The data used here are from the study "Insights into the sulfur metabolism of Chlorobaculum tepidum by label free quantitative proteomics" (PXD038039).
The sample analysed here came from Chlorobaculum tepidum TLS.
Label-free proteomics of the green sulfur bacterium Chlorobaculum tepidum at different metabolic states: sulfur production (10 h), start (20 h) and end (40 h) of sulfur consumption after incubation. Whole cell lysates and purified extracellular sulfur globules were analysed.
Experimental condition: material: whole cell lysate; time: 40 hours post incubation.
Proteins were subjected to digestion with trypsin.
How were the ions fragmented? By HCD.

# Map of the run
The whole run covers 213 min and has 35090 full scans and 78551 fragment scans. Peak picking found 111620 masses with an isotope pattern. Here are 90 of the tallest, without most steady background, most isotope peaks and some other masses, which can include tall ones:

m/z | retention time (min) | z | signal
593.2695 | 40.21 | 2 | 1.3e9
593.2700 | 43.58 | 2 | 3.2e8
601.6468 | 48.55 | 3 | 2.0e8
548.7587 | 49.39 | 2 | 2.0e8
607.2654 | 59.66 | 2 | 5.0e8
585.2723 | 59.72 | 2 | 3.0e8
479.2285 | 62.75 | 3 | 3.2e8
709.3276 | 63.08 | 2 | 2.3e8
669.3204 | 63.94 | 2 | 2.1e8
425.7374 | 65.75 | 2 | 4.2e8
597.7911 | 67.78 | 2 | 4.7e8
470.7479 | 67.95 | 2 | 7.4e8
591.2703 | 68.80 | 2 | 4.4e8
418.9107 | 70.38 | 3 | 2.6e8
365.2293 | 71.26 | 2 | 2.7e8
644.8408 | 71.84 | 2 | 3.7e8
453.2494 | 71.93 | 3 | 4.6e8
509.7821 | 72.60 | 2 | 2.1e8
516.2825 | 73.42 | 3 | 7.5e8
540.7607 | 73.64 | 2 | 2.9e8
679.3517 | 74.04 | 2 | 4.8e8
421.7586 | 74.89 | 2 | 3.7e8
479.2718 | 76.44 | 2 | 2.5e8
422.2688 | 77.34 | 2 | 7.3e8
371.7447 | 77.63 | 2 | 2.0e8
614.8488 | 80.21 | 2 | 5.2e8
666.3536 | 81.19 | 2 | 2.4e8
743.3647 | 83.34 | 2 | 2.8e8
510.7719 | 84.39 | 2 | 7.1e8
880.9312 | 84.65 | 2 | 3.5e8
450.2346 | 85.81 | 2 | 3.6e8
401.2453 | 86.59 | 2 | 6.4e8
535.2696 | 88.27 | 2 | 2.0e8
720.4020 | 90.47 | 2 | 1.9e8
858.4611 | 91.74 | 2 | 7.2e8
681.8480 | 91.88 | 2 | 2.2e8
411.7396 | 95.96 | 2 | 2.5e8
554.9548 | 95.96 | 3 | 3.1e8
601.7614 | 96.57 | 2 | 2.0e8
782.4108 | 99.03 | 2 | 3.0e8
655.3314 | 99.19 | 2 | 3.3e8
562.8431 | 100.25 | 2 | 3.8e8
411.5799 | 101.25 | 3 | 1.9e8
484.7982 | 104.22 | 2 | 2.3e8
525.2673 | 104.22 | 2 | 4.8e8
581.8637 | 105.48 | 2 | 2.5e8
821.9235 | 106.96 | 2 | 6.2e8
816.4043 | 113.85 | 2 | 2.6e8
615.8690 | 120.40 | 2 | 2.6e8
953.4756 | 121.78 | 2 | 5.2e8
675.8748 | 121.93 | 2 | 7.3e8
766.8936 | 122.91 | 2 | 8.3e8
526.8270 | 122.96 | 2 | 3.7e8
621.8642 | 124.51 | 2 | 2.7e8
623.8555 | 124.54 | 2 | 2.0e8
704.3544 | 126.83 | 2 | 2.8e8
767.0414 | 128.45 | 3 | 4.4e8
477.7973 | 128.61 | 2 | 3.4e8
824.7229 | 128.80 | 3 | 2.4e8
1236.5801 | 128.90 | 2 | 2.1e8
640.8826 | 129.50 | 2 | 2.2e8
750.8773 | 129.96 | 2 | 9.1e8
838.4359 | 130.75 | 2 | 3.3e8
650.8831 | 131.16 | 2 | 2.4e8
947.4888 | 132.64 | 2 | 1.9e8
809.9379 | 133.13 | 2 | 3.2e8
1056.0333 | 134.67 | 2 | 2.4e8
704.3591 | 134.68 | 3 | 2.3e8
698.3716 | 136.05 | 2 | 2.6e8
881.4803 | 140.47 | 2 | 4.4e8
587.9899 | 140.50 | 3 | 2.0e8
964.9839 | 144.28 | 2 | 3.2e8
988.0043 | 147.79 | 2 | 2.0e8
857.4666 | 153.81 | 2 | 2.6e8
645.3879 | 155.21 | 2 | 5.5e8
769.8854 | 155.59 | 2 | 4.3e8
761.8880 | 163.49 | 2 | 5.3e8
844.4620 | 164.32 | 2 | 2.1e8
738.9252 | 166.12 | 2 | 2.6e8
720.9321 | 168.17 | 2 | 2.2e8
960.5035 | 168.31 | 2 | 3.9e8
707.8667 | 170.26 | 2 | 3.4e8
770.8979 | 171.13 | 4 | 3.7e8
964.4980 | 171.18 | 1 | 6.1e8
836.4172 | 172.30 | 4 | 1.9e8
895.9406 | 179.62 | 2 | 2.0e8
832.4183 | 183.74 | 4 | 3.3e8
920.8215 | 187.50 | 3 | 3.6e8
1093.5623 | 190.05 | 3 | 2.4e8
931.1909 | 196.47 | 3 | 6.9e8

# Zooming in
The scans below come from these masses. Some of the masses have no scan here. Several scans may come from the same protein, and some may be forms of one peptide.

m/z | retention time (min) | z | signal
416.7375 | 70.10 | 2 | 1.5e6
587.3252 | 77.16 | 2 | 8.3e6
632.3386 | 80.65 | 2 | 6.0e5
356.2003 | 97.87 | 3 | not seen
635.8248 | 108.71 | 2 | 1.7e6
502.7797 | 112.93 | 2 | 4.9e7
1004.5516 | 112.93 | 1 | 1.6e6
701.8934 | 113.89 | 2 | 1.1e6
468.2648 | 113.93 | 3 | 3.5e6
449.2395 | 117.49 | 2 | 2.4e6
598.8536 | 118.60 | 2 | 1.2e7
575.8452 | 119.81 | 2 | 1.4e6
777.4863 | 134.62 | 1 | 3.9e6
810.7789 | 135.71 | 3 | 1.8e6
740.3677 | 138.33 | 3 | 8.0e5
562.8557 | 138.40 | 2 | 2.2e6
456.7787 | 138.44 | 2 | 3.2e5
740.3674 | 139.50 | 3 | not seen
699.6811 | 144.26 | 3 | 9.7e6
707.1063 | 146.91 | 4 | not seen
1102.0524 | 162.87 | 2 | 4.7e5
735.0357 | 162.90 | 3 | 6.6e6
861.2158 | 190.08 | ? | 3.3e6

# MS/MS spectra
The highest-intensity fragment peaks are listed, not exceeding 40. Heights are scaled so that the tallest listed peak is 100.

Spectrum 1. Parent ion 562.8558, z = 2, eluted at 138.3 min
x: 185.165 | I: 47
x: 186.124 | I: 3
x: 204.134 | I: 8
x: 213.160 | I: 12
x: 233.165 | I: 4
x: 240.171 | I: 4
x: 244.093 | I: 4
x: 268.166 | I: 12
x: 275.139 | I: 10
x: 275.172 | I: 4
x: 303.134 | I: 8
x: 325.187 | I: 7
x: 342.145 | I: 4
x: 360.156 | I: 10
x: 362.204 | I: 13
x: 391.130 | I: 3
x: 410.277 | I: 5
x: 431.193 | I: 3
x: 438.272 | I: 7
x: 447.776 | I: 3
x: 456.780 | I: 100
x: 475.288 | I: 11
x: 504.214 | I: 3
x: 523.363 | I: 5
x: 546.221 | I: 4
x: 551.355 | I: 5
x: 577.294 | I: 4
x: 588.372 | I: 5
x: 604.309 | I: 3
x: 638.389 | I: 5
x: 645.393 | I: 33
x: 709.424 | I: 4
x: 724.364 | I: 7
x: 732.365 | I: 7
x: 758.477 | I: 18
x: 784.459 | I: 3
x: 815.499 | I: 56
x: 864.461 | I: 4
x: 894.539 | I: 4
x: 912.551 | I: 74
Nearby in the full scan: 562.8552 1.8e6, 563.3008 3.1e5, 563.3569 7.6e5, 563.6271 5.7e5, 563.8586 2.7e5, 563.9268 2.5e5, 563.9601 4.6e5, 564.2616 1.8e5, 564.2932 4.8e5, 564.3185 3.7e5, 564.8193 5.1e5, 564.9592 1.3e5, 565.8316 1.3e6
Ions assigned: 185.165 = a2, 186.124 = y2-H2O, 204.134 = y2, 213.160 = b2, 268.166 = internal-PGL, 275.172 = y3, 325.187 = internal-PGLG, 362.204 = y4, 438.272 = internal-PGLGL, 447.776 = y10-H2O²⁺, 456.780 = y10²⁺, 475.288 = y5, 551.355 = internal-PGLGLL, 588.372 = y6, 645.393 = y7, 758.477 = y8, 815.499 = y9, 894.539 = y10-H2O, 912.551 = y10
Leading candidate: IVPGLGLLSAGK
Estimated probability: 99%

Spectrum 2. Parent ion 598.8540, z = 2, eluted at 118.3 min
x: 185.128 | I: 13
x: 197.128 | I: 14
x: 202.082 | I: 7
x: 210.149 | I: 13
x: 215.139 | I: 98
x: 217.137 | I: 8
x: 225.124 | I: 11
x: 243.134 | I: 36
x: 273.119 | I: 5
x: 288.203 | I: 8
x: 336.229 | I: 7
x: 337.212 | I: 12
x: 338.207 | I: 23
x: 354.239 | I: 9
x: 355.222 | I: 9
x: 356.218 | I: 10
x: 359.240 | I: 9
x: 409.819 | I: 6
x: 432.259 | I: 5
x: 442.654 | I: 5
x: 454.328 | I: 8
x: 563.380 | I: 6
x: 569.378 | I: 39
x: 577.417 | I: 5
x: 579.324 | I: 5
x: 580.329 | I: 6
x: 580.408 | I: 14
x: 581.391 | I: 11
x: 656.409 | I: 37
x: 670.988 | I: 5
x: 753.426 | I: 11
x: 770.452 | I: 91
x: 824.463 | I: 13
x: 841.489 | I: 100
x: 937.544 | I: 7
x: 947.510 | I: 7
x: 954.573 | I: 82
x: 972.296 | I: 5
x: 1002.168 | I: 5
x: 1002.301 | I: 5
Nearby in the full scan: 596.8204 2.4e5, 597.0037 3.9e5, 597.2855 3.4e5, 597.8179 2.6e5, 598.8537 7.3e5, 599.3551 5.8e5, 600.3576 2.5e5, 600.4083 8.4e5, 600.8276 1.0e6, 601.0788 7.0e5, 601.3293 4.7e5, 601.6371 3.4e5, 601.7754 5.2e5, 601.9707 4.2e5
Ions assigned: 185.128 = internal-LA, 202.082 = internal-NS, 215.139 = a2, 225.124 = b2-H2O, 243.134 = b2, 273.119 = internal-ANS, 288.203 = y2, 338.207 = b3-H2O, 356.218 = b3, 359.240 = y3, 569.378 = y5, 656.409 = y6, 753.426 = y7-NH3, 770.452 = y7, 824.463 = y8-NH3, 841.489 = y8, 937.544 = y9-NH3, 954.573 = y9
Leading candidate: EILANSPLAIR
Estimated probability: 99%

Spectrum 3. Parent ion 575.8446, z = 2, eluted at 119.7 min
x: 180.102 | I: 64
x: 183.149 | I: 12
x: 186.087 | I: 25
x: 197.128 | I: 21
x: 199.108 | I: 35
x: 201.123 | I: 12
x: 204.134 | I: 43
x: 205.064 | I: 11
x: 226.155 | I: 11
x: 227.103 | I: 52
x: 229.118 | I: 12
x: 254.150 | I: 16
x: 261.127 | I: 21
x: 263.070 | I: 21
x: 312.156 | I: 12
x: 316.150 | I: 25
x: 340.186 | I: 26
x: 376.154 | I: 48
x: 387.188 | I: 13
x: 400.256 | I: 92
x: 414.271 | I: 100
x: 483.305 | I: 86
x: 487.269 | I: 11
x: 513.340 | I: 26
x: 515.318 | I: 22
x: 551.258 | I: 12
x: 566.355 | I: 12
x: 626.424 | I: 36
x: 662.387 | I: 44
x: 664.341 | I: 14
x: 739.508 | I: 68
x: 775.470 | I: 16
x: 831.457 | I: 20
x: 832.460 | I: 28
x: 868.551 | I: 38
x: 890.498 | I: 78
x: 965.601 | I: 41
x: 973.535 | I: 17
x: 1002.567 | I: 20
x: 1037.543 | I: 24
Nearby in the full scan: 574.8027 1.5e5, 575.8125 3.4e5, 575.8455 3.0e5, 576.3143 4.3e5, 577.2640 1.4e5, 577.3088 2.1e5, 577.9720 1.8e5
Ions assigned: 186.087 = b2, 254.150 = internal-PGV, 340.186 = internal-PEL, 400.256 = y4, 483.305 = y9²⁺, 513.340 = y5, 566.355 = internal-PELLL, 626.424 = y6, 739.508 = y7, 831.457 = b8-NH3, 868.551 = y8, 965.601 = y9
Leading candidate: ANPELLLPGVK
Estimated probability: 99%
Probable second peptide in the scan: IM(+15.99)DIFTPIGK (2+), giving 204.134 = y2, 261.127 = b2, 376.154 = b3, 414.271 = y4, 515.318 = y5, 662.387 = y6, 775.470 = y7, 890.498 = y8

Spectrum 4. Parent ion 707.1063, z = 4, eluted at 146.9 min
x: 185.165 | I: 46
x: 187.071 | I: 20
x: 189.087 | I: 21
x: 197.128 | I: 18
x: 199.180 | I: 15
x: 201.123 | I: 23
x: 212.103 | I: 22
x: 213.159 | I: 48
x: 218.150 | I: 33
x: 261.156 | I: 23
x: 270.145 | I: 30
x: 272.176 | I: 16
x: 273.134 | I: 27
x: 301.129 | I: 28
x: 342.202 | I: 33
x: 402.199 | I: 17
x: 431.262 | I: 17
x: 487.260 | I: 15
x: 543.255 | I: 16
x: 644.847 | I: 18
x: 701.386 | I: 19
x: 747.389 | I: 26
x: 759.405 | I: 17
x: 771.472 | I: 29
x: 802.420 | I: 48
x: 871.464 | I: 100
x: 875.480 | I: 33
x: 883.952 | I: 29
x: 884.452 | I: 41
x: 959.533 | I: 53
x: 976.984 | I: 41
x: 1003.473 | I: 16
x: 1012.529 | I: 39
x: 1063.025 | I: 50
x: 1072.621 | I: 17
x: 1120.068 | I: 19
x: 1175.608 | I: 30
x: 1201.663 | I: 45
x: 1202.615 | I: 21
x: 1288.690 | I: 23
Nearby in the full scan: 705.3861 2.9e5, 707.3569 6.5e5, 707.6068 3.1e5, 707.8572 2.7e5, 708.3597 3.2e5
Ions assigned: 187.071 = internal-GE, 189.087 = b2, 201.123 = y2-NH3, 218.150 = y2, 270.145 = b3-H2O, 273.134 = internal-NW-CO, 301.129 = internal-NW, 342.202 = internal-DIL, 402.199 = b4, 644.847 = y11²⁺, 701.386 = y12²⁺, 747.389 = y7, 875.480 = y8, 883.952 = y15²⁺, 884.452 = y15²⁺ isotope, 976.984 = y17²⁺, 1063.025 = y19²⁺, 1175.608 = y10, 1288.690 = y11
Leading candidate: STVNWITAGEYSDILYHKTEEGIAK
Estimated probability: 98%

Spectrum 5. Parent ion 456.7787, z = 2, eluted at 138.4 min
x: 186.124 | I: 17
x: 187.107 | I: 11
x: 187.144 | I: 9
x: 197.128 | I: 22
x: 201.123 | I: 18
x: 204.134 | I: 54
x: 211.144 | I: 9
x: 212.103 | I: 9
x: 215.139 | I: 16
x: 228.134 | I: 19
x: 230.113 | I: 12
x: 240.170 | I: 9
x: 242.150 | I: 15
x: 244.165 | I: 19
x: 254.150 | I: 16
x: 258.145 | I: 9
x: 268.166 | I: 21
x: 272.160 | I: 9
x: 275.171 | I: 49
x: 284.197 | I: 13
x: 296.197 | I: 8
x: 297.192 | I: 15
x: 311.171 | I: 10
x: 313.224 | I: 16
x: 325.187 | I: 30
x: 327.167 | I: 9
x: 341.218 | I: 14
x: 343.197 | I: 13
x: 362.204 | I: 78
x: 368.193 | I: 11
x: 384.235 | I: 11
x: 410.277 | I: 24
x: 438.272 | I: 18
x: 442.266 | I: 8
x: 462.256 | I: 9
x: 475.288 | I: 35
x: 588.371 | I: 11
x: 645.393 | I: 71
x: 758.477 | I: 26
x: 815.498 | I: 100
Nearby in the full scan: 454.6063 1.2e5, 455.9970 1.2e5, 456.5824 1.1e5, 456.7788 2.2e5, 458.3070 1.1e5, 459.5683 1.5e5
Relative to scan 1, this peptide measures about 212.15 Da lighter. Shared peaks include that scan's y2, y3, y4, y5, y6, y7, y8 and y9.
Ions assigned: 186.124 = y2-H2O, 187.107 = y2-NH3, 201.123 = internal-LS, 204.134 = y2, 228.134 = internal-GLG, 240.170 = a3, 254.150 = internal-LSA-H2O, 258.145 = y3-NH3, 268.166 = b3, 272.160 = internal-LSA, 275.171 = y3, 284.197 = internal-LGL, 297.192 = a4, 325.187 = b4, 341.218 = internal-GLGL, 362.204 = y4, 410.277 = a5, 438.272 = b5, 475.288 = y5, 588.371 = y6, 645.393 = y7, 758.477 = y8, 815.498 = y9
Leading candidate: PGLGLLSAGK
Estimated probability: 99%

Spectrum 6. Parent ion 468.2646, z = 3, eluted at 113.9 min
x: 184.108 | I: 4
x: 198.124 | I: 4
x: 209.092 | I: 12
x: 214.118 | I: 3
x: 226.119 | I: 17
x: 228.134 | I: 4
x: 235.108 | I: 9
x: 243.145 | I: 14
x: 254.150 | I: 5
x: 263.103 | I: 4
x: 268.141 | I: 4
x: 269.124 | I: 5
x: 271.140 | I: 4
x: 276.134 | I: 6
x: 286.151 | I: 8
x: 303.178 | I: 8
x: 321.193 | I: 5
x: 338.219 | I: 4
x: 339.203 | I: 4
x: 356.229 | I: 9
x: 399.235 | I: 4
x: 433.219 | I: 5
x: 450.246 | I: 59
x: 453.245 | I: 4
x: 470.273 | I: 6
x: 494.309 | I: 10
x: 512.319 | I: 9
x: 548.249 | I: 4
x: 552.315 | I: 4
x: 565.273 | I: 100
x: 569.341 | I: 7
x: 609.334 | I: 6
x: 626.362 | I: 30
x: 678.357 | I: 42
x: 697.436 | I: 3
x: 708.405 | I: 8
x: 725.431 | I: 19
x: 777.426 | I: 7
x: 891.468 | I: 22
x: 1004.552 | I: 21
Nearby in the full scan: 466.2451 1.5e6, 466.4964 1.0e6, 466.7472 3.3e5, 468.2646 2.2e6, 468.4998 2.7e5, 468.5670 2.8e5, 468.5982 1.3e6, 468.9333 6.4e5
Ions assigned: 214.118 = internal-VN, 228.134 = internal-LN, 235.108 = internal-DF-CO, 243.145 = a3, 263.103 = internal-DF, 271.140 = b3, 276.134 = internal-FQ, 286.151 = y2-NH3, 303.178 = y2, 356.229 = internal-NKL, 399.235 = b4, 433.219 = y3-NH3, 450.246 = y3, 470.273 = internal-NKLN, 494.309 = b5-H2O, 512.319 = b5, 548.249 = y4-NH3, 565.273 = y4, 609.334 = b6-NH3, 626.362 = b6, 678.357 = y5, 697.436 = a7, 708.405 = b7-NH3, 725.431 = b7, 777.426 = y6, 891.468 = y7, 1004.552 = y8
Leading candidate: GVNKLNVLDFQR
Estimated probability: 99%

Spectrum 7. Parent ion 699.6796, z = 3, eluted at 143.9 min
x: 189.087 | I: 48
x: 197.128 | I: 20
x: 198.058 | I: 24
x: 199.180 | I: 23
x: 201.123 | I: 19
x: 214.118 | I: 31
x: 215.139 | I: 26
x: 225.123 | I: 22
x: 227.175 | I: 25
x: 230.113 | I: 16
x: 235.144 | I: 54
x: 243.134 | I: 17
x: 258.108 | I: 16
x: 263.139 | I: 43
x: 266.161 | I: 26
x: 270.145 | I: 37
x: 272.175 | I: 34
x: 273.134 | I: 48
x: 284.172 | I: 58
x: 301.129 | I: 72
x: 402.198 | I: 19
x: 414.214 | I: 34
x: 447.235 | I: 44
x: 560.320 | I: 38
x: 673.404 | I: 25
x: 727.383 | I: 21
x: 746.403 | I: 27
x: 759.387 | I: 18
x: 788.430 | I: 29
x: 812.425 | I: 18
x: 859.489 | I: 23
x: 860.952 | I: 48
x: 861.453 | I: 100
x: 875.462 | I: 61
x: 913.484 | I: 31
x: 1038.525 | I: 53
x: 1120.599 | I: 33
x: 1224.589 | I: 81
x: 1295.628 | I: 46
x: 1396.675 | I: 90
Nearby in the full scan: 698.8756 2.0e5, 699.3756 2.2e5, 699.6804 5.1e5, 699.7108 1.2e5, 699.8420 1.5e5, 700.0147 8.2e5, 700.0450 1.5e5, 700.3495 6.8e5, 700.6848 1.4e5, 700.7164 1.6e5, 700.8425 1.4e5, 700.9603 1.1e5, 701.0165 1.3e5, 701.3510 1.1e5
Against scan 4, this peptide measures about 728.38 Da lighter. The peaks in common include that scan's b2 and b4. Moved by the same mass: scan 4's y10 to 447.235 (y3 here), y11 to 560.320 (y4 here).
Ions assigned: 189.087 = b2, 197.128 = internal-IT-H2O, 199.180 = internal-IL-CO, 201.123 = internal-TV, 214.118 = internal-VN, 215.139 = internal-IT, 227.175 = internal-IL, 230.113 = internal-TAG, 258.108 = internal-AGE, 266.161 = y2-H2O, 270.145 = b3-H2O, 273.134 = internal-NW-CO, 284.172 = y2, 301.129 = internal-NW, 402.198 = b4, 414.214 = internal-NWI, 447.235 = y3, 560.320 = y4, 673.404 = y5, 788.430 = y6, 875.462 = y7, 1038.525 = y8, 1224.589 = y10, 1295.628 = y11, 1396.675 = y12
Leading candidate: STVNWITAGEYSDILYHK
Estimated probability: 99%

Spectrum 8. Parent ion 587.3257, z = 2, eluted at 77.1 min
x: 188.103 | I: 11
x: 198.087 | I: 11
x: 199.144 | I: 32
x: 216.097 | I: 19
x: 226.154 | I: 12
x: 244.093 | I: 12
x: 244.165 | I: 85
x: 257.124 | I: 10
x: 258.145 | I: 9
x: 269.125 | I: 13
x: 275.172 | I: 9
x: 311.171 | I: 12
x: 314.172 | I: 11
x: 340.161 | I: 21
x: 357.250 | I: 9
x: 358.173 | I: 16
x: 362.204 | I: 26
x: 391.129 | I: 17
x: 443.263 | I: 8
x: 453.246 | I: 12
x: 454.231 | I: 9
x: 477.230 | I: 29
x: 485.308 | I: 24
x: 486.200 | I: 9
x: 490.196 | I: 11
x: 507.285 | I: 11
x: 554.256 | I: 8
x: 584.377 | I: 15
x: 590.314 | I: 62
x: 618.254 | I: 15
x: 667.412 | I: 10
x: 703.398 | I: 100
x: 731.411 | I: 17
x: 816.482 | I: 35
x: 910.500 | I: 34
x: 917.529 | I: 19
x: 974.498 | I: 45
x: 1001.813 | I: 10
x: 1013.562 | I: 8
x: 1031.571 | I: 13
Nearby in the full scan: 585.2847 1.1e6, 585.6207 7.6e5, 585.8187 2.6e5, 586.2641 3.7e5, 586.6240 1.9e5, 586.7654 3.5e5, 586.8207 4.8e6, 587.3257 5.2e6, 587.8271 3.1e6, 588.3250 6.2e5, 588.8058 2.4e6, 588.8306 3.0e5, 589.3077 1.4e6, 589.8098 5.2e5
Ions assigned: 188.103 = internal-NT-CO, 198.087 = internal-NT-H2O, 216.097 = internal-NT, 257.124 = b3, 258.145 = y2-NH3, 275.172 = y2, 340.161 = b4-H2O, 358.173 = b4, 362.204 = y3, 453.246 = b5-H2O, 454.231 = b5-NH3, 477.230 = y4, 507.285 = y9-H2O²⁺, 590.314 = y5, 703.398 = y6, 816.482 = y7, 917.529 = y8, 1013.562 = y9-H2O, 1031.571 = y9
Leading candidate: AANTLILDSQK
Estimated probability: 99%
Probable second peptide in the scan: VVDQM(+15.99)VGALPK (2+), giving 199.144 = b2, 244.165 = y2, 314.172 = b3, 357.250 = y3, 485.308 = y5, 584.377 = y6, 731.411 = y7, 974.498 = y9

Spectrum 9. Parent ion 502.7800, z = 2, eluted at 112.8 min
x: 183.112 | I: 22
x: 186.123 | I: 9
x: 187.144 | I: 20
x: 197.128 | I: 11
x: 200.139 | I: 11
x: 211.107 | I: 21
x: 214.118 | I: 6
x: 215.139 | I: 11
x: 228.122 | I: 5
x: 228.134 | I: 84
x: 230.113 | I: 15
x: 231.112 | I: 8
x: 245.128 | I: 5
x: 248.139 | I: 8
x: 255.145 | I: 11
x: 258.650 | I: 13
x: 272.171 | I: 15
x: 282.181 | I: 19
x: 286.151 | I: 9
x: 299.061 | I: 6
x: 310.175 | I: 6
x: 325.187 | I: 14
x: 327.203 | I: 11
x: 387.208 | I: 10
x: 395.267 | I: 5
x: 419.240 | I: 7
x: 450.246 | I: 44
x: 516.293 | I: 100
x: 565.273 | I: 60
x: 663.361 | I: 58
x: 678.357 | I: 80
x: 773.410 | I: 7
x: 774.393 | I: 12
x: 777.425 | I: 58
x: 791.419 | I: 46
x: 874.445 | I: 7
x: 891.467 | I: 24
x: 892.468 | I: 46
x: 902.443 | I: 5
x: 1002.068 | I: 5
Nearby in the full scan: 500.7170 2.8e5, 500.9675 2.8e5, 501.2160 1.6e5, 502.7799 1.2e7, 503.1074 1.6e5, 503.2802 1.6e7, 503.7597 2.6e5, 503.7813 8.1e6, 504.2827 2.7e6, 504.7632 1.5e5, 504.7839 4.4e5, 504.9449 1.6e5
Against scan 6, the neutral mass is about 398.23 Da lighter. Recurring here: that scan's y3, y4, y5, y6 and y7. Shifted by that mass: that scan's b6 to 228.134 (b2 here), b7 to 327.203 (b3 here).
Ions assigned: 186.123 = internal-NV-CO, 200.139 = a2, 211.107 = b2-NH3, 214.118 = internal-NV, 228.134 = b2, 286.151 = y2-NH3, 310.175 = b3-NH3, 327.203 = b3, 450.246 = y3, 565.273 = y4, 678.357 = y5, 777.425 = y6, 874.445 = y7-NH3, 891.467 = y7
Leading candidate: LNVLDFQR
Estimated probability: 99%
Probable second peptide in the scan: ITQFPFPR (2+), giving 215.139 = b2, 272.171 = y2, 419.240 = y3, 516.293 = y4, 663.361 = y5, 791.419 = y6, 892.468 = y7

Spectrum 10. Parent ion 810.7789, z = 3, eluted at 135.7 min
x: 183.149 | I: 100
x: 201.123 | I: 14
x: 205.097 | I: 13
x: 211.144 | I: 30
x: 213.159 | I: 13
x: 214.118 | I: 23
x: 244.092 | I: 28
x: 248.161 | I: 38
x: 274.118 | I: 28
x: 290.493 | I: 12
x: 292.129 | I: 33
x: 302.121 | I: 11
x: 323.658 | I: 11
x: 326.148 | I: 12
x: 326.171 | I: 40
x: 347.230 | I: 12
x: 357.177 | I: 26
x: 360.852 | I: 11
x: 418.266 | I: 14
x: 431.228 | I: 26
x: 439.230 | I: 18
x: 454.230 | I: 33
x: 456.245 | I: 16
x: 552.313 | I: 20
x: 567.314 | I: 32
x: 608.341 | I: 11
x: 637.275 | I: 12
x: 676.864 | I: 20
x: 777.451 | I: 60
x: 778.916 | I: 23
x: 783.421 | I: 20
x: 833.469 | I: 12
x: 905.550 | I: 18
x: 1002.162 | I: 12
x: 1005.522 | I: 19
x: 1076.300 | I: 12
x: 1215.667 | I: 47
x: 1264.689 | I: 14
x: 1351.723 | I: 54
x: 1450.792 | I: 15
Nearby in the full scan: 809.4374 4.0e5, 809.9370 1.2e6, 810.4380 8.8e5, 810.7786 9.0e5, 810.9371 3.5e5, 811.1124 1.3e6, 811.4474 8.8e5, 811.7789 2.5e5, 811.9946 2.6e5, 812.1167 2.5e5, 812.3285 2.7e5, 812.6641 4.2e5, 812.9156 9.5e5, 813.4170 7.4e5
Ions assigned: 201.123 = b2, 248.161 = y2, 326.171 = internal-PID, 347.230 = y3, 357.177 = internal-IDQ, 418.266 = y4, 431.228 = internal-SSQK, 454.230 = internal-PIDQ, 456.245 = internal-DQLV, 552.313 = y10-NH3²⁺, 567.314 = internal-PIDQL, 777.451 = y7, 905.550 = y8, 1215.667 = precursor²⁺, 1264.689 = y12, 1351.723 = y13, 1450.792 = y14
Leading candidate: SLPIDQLVNVSGSSQKPVYAVTK
Estimated probability: 90%

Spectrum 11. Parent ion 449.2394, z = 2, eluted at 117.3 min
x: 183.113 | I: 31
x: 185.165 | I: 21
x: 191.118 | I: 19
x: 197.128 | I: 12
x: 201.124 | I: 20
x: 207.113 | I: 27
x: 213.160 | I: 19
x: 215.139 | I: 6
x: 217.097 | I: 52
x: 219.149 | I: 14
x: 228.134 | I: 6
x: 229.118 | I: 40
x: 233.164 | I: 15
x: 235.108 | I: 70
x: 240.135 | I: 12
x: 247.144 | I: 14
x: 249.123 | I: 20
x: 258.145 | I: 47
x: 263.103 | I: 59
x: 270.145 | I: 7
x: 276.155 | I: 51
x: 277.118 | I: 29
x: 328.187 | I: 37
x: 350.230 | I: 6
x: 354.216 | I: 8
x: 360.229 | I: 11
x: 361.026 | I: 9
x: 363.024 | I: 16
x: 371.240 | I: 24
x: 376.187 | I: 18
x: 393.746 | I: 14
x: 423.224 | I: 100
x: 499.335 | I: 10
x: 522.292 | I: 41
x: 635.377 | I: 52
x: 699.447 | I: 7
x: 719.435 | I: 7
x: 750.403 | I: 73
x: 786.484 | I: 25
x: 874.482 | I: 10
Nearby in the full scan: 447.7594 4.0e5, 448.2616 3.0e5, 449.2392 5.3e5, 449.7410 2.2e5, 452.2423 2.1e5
Ions assigned: 185.165 = internal-LV-CO, 201.124 = internal-DL-CO, 213.160 = internal-LV, 219.149 = internal-VF-CO, 229.118 = internal-DL, 235.108 = a2, 247.144 = internal-VF, 249.123 = internal-FE-CO, 258.145 = y2-H2O, 263.103 = b2, 276.155 = y2, 277.118 = internal-FE, 328.187 = internal-DLV, 360.229 = internal-LVF, 376.187 = b3, 423.224 = y3, 522.292 = y4, 635.377 = y5, 750.403 = y6
Leading candidate: FDLVFEK
Estimated probability: 99%

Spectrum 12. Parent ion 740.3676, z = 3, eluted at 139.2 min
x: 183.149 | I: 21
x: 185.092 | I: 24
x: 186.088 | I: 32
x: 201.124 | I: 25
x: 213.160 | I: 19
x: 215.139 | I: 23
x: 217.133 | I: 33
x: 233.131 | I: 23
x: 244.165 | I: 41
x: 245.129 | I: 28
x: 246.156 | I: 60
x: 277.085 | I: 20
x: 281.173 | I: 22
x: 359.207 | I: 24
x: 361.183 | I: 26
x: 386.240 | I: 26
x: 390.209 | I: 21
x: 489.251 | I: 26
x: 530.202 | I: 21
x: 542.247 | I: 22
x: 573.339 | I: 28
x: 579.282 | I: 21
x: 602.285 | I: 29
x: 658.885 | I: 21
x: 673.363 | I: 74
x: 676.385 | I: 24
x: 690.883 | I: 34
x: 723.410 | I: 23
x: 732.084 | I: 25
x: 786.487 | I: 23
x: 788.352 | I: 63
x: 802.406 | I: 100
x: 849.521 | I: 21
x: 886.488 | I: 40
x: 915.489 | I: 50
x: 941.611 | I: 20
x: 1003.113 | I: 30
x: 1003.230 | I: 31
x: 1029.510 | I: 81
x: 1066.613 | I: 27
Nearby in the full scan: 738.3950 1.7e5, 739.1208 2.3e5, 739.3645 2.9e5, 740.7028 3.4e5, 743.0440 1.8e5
Ions assigned: 186.088 = b2, 245.129 = b4²⁺, 246.156 = y2, 361.183 = y3, 489.251 = b4, 673.363 = y6, 802.406 = y7, 915.489 = y8, 1029.510 = b9
Leading candidate: NAFRPQTVDQM(+15.99)IEALQDAR
Estimated probability: 99%

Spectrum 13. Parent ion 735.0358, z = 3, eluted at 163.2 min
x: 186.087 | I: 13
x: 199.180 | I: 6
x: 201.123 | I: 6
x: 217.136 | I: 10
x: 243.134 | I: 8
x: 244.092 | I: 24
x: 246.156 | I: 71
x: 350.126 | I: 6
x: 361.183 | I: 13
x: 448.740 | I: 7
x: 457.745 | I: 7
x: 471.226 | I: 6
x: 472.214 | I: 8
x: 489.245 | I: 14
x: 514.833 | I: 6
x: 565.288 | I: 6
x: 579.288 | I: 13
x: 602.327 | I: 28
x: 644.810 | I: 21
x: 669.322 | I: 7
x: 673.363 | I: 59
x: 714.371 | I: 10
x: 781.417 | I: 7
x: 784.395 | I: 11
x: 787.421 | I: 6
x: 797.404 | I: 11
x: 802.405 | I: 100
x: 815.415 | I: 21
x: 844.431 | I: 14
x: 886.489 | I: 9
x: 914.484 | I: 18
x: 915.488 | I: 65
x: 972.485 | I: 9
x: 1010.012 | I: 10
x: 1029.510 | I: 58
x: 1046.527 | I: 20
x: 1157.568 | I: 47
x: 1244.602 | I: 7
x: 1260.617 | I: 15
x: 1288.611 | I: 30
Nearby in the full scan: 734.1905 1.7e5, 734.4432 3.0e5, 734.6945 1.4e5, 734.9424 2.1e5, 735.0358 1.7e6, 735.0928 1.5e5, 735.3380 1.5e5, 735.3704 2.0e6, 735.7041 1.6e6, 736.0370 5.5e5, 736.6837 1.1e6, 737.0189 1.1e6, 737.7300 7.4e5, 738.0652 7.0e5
Compared with scan 12, this peptide measures about 16.00 Da lighter. The peaks in common include that scan's b2, b9, y2, y3, y6, y7 and y8.
Ions assigned: 186.087 = b2, 201.123 = internal-TV, 243.134 = internal-IE, 244.092 = internal-DQ, 246.156 = y2, 361.183 = y3, 448.740 = b8-H2O²⁺, 457.745 = b8²⁺, 471.226 = y4-H2O, 472.214 = y4-NH3, 489.245 = y4, 579.288 = b10²⁺, 602.327 = y5, 644.810 = b11²⁺, 669.322 = internal-PQTVDQ, 673.363 = y6, 714.371 = b6, 784.395 = y7-H2O, 787.421 = a7, 797.404 = b7-H2O, 802.405 = y7, 815.415 = b7, 886.489 = a8, 914.484 = b8, 915.488 = y8, 1029.510 = b9, 1046.527 = y9, 1157.568 = b10, 1260.617 = a11, 1288.611 = b11
Leading candidate: NAFRPQTVDQMIEALQDAR
Estimated probability: 99%

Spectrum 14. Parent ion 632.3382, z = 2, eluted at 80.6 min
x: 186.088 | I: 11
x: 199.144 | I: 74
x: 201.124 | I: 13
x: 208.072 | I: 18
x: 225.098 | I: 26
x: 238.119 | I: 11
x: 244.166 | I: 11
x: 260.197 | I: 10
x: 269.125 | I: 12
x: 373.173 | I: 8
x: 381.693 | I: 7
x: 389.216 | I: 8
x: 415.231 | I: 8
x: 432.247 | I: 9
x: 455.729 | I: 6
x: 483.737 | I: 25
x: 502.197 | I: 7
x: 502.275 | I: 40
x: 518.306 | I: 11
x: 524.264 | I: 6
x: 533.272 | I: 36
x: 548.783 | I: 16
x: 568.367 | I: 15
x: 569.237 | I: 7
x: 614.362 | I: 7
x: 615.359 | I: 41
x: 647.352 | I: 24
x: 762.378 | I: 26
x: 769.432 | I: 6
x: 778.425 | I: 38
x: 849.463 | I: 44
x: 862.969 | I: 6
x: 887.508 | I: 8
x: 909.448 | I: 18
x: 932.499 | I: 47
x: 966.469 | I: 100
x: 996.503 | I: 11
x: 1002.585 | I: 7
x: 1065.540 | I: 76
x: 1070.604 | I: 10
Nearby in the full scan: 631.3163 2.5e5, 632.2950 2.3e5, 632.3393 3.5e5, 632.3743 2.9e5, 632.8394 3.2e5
Ions assigned: -
Leading candidate: not identified

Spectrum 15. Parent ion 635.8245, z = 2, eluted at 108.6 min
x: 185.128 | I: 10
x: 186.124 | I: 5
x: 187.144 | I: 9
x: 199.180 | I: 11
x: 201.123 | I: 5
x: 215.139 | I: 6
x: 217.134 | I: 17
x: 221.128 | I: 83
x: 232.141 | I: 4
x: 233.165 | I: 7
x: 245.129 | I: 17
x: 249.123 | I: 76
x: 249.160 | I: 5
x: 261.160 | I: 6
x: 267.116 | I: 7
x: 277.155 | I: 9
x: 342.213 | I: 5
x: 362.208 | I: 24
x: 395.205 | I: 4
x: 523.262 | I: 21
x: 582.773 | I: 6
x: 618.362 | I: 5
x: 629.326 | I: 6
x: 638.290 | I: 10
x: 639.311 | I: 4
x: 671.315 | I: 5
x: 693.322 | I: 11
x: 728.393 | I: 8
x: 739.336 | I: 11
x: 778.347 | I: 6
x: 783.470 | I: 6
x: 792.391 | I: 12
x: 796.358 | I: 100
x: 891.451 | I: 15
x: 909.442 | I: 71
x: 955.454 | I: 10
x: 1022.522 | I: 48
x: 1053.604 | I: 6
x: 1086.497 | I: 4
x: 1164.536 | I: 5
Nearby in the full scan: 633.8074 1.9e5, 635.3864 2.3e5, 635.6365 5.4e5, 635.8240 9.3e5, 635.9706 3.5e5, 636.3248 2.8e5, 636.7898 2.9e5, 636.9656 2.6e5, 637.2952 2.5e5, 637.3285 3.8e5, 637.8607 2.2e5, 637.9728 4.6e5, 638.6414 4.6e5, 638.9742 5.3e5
Ions assigned: 221.128 = a2, 232.141 = y2, 233.165 = internal-FL-CO, 249.123 = b2, 261.160 = internal-FL, 362.208 = b3, 395.205 = y3, 523.262 = y4, 638.290 = y5, 739.336 = y6, 778.347 = y7-H2O, 796.358 = y7, 909.442 = y8, 1022.522 = y9
Leading candidate: TFLLGTDQYGR
Estimated probability: 99%

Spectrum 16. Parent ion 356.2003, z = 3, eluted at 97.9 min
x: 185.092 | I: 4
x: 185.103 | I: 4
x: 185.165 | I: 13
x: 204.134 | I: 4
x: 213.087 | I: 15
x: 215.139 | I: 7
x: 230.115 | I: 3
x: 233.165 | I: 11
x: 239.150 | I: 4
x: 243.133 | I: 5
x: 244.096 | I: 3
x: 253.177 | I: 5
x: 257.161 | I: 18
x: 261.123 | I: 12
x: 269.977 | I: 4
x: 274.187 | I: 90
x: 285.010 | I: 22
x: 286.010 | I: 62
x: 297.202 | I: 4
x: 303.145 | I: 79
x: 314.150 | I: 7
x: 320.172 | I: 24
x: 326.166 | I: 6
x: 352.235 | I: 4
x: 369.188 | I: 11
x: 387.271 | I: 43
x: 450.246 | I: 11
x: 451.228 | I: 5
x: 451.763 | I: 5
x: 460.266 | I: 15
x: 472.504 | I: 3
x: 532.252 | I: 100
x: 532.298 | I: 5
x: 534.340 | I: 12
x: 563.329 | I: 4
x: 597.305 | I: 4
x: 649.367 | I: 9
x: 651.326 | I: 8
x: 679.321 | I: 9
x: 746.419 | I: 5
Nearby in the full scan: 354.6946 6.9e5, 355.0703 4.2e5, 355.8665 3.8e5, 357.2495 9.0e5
Ions assigned: -
Leading candidate: no peptide assigned

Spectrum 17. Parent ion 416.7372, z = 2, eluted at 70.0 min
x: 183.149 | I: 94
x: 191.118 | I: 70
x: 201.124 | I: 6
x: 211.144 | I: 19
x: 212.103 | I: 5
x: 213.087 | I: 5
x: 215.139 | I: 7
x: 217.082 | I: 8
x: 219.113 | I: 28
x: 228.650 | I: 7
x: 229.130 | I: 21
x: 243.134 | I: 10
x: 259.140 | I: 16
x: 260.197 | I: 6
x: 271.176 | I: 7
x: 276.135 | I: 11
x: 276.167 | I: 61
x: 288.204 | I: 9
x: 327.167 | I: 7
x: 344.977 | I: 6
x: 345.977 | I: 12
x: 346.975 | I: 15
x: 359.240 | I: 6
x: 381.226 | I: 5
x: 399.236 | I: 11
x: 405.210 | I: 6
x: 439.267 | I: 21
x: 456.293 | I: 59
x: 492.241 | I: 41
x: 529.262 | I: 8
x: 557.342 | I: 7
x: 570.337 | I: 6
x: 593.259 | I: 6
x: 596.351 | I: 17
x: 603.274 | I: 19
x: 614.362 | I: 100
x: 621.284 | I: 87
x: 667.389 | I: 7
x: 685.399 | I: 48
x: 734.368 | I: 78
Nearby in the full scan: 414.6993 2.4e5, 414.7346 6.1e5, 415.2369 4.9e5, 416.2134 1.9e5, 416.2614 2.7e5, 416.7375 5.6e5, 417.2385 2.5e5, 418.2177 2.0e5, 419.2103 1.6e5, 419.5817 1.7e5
Ions assigned: 191.118 = a2, 219.113 = b2, 228.650 = y4²⁺, 271.176 = y2-NH3, 276.135 = b3, 288.204 = y2, 327.167 = internal-AGTP, 359.240 = y3, 439.267 = y4-NH3, 456.293 = y4, 557.342 = y5, 596.351 = y6-H2O, 614.362 = y6, 667.389 = y7-H2O, 685.399 = y7
Leading candidate: FAGTPALR
Estimated probability: 99%

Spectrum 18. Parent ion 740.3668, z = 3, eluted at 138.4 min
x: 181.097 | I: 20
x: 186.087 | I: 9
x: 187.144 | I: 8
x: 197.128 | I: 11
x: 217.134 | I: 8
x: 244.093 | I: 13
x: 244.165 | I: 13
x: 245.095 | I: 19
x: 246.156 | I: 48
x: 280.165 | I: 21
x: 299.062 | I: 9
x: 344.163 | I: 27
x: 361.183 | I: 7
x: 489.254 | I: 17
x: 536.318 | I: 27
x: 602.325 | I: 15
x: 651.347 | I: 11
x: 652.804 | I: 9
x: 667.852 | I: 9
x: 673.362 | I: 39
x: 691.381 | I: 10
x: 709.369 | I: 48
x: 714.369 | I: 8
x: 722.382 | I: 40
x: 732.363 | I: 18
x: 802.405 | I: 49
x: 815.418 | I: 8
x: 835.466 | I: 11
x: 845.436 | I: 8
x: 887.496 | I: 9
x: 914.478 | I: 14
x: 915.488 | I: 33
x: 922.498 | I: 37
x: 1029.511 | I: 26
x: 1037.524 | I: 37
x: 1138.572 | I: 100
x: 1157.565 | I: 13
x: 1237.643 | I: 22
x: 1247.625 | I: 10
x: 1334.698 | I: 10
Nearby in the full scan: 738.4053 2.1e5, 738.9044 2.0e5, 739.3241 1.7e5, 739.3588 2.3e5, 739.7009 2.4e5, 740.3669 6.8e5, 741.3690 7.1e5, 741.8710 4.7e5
The same precursor as scan 12. The peaks in common include that scan's b2, b4, b9, y2, y3, y6, y7 and y8.
Ions assigned: 181.097 = y3²⁺, 186.087 = b2, 244.093 = internal-DQ, 246.156 = y2, 361.183 = y3, 489.254 = b4, 602.325 = y5, 652.804 = b11²⁺, 673.362 = y6, 714.369 = b6, 802.405 = y7, 815.418 = b7, 914.478 = b8, 915.488 = y8, 1029.511 = b9, 1157.565 = b10
Leading candidate: NAFRPQTVDQM(+15.99)IEALQDAR
Estimated probability: 99%

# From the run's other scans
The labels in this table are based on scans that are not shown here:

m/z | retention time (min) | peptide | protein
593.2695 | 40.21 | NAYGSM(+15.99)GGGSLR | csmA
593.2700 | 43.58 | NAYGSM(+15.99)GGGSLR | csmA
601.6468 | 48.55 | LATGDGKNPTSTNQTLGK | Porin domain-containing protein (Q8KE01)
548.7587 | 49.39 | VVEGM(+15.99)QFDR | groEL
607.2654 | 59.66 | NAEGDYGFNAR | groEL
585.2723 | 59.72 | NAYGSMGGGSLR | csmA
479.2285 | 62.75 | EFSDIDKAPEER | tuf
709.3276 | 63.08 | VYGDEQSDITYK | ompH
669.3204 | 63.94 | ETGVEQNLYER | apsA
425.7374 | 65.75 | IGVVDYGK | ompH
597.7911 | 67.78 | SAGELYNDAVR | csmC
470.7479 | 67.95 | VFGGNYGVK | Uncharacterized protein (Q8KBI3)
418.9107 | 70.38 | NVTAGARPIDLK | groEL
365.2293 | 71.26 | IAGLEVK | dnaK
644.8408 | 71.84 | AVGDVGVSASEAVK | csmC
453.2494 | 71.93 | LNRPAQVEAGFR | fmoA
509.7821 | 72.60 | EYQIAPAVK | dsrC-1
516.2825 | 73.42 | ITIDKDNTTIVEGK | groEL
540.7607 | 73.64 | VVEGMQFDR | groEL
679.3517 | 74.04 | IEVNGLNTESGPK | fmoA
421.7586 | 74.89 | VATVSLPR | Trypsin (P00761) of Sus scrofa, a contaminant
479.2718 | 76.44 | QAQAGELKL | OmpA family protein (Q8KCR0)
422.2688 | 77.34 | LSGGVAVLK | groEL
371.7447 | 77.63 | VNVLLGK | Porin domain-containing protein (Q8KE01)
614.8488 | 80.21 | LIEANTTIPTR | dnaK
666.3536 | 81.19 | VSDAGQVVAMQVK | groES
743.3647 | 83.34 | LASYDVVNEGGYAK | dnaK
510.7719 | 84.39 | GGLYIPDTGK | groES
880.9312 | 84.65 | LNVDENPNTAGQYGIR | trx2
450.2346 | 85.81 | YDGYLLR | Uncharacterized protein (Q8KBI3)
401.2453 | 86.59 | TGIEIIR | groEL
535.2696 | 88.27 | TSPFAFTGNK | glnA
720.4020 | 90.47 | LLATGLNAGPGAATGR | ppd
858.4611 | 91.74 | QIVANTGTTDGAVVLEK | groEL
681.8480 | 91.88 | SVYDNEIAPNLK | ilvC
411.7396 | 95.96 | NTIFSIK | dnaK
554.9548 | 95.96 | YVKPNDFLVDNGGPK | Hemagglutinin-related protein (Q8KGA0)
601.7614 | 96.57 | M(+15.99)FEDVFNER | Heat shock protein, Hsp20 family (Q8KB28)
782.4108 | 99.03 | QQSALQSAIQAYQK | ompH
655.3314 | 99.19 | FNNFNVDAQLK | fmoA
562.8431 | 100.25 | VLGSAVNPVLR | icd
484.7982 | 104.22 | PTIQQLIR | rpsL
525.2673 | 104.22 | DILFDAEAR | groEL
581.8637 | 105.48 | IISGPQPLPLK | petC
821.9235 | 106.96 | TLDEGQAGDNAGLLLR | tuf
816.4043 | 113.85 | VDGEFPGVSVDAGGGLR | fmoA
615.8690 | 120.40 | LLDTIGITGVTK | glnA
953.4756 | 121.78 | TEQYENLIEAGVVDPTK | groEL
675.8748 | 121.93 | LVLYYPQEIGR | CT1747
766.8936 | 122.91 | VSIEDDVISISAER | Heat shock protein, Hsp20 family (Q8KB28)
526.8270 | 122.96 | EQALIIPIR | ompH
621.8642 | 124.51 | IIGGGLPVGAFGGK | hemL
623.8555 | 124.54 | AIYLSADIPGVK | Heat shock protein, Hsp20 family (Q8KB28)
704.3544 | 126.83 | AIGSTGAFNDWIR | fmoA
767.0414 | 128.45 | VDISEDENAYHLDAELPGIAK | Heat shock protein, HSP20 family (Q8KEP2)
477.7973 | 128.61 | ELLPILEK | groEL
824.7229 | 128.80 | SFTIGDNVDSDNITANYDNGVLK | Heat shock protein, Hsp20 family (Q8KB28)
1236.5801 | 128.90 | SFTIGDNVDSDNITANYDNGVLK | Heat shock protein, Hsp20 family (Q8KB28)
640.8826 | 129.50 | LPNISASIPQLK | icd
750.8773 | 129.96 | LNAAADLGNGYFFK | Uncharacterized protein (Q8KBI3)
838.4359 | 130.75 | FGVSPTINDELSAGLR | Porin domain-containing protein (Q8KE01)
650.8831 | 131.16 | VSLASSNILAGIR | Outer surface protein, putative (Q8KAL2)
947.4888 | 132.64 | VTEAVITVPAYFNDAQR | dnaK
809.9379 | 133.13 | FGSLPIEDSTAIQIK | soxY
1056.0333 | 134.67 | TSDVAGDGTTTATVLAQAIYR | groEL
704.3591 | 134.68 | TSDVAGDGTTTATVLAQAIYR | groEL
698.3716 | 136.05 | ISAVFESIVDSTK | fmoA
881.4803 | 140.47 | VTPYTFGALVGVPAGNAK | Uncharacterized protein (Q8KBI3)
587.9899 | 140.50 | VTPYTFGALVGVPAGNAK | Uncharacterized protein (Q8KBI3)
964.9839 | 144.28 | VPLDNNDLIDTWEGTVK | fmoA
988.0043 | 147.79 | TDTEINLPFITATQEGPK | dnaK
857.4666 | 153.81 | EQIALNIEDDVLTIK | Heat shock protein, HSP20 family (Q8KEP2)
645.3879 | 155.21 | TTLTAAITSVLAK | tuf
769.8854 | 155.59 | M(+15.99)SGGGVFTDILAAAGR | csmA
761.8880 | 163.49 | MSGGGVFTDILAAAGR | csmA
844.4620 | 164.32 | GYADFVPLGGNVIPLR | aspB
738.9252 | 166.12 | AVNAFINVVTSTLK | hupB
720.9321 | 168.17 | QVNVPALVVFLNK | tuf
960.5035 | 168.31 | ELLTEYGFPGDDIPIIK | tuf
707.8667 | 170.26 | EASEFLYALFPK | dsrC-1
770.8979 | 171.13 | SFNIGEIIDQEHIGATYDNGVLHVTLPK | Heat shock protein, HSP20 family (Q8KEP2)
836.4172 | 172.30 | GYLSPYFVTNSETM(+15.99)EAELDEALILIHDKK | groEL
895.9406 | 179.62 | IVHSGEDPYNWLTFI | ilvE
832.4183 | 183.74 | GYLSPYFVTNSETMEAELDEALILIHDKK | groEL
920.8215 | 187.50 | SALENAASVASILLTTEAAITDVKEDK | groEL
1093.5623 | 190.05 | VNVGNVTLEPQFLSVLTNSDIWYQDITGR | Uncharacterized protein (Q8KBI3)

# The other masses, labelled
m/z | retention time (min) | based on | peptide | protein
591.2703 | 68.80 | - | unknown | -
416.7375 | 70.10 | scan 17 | FAGTPALR | Iron-sulfur cluster-binding protein (Q8KFK4)
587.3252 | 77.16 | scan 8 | AANTLILDSQK | Peptide ABC transporter, permease protein, putative (Q8KCP9)
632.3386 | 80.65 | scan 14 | unknown | -
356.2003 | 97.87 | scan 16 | unknown | -
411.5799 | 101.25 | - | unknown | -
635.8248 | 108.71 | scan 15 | TFLLGTDQYGR | Peptide ABC transporter, permease protein, putative (Q8KCP9)
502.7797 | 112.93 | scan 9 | LNVLDFQR | menB
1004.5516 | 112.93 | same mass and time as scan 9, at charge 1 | LNVLDFQR | menB
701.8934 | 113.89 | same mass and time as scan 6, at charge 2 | GVNKLNVLDFQR | menB
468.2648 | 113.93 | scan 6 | GVNKLNVLDFQR | menB
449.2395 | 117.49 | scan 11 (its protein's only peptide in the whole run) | FDLVFEK | Membrane protein (Q8KEQ4) (rests on one peptide)
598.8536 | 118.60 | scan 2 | EILANSPLAIR | menB
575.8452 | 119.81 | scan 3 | ANPELLLPGVK | Iron-sulfur cluster-binding protein (Q8KFK4)
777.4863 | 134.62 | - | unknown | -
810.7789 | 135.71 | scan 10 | SLPIDQLVNVSGSSQKPVYAVTK | Peptide ABC transporter, permease protein, putative (Q8KCP9)
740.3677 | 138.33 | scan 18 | NAFRPQTVDQM(+15.99)IEALQDAR | menB
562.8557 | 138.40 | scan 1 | IVPGLGLLSAGK | Peptide ABC transporter, permease protein, putative (Q8KCP9)
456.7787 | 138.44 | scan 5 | PGLGLLSAGK | Peptide ABC transporter, permease protein, putative (Q8KCP9)
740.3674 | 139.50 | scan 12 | NAFRPQTVDQM(+15.99)IEALQDAR | menB
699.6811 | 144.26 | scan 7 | STVNWITAGEYSDILYHK | menB
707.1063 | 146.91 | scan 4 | STVNWITAGEYSDILYHKTEEGIAK | menB
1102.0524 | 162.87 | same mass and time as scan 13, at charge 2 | NAFRPQTVDQMIEALQDAR | menB
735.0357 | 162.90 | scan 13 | NAFRPQTVDQMIEALQDAR | menB
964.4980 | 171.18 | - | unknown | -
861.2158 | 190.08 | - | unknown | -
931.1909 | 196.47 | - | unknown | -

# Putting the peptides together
- Scans 1, 5, 8, 10 and 15: 5 peptides of Peptide ABC transporter, permease protein, putative (CT1364, Q8KCP9). These scans cover residues 17-28, 206-216 and 249-282 of its 494 residues.
- Scans 2, 4, 6, 7, 9, 12, 13 and 18: 6 peptides of 1,4-dihydroxy-2-naphthoyl-CoA synthase (menB, Q8KBE2). These scans cover residues 21-45, 55-73, 110-121 and 228-238 of its 293 residues.
- Scans 3 and 17: 2 peptides of Iron-sulfur cluster-binding protein (CT0322, Q8KFK4). These scans cover residues 62-72 and 284-291 of its 313 residues.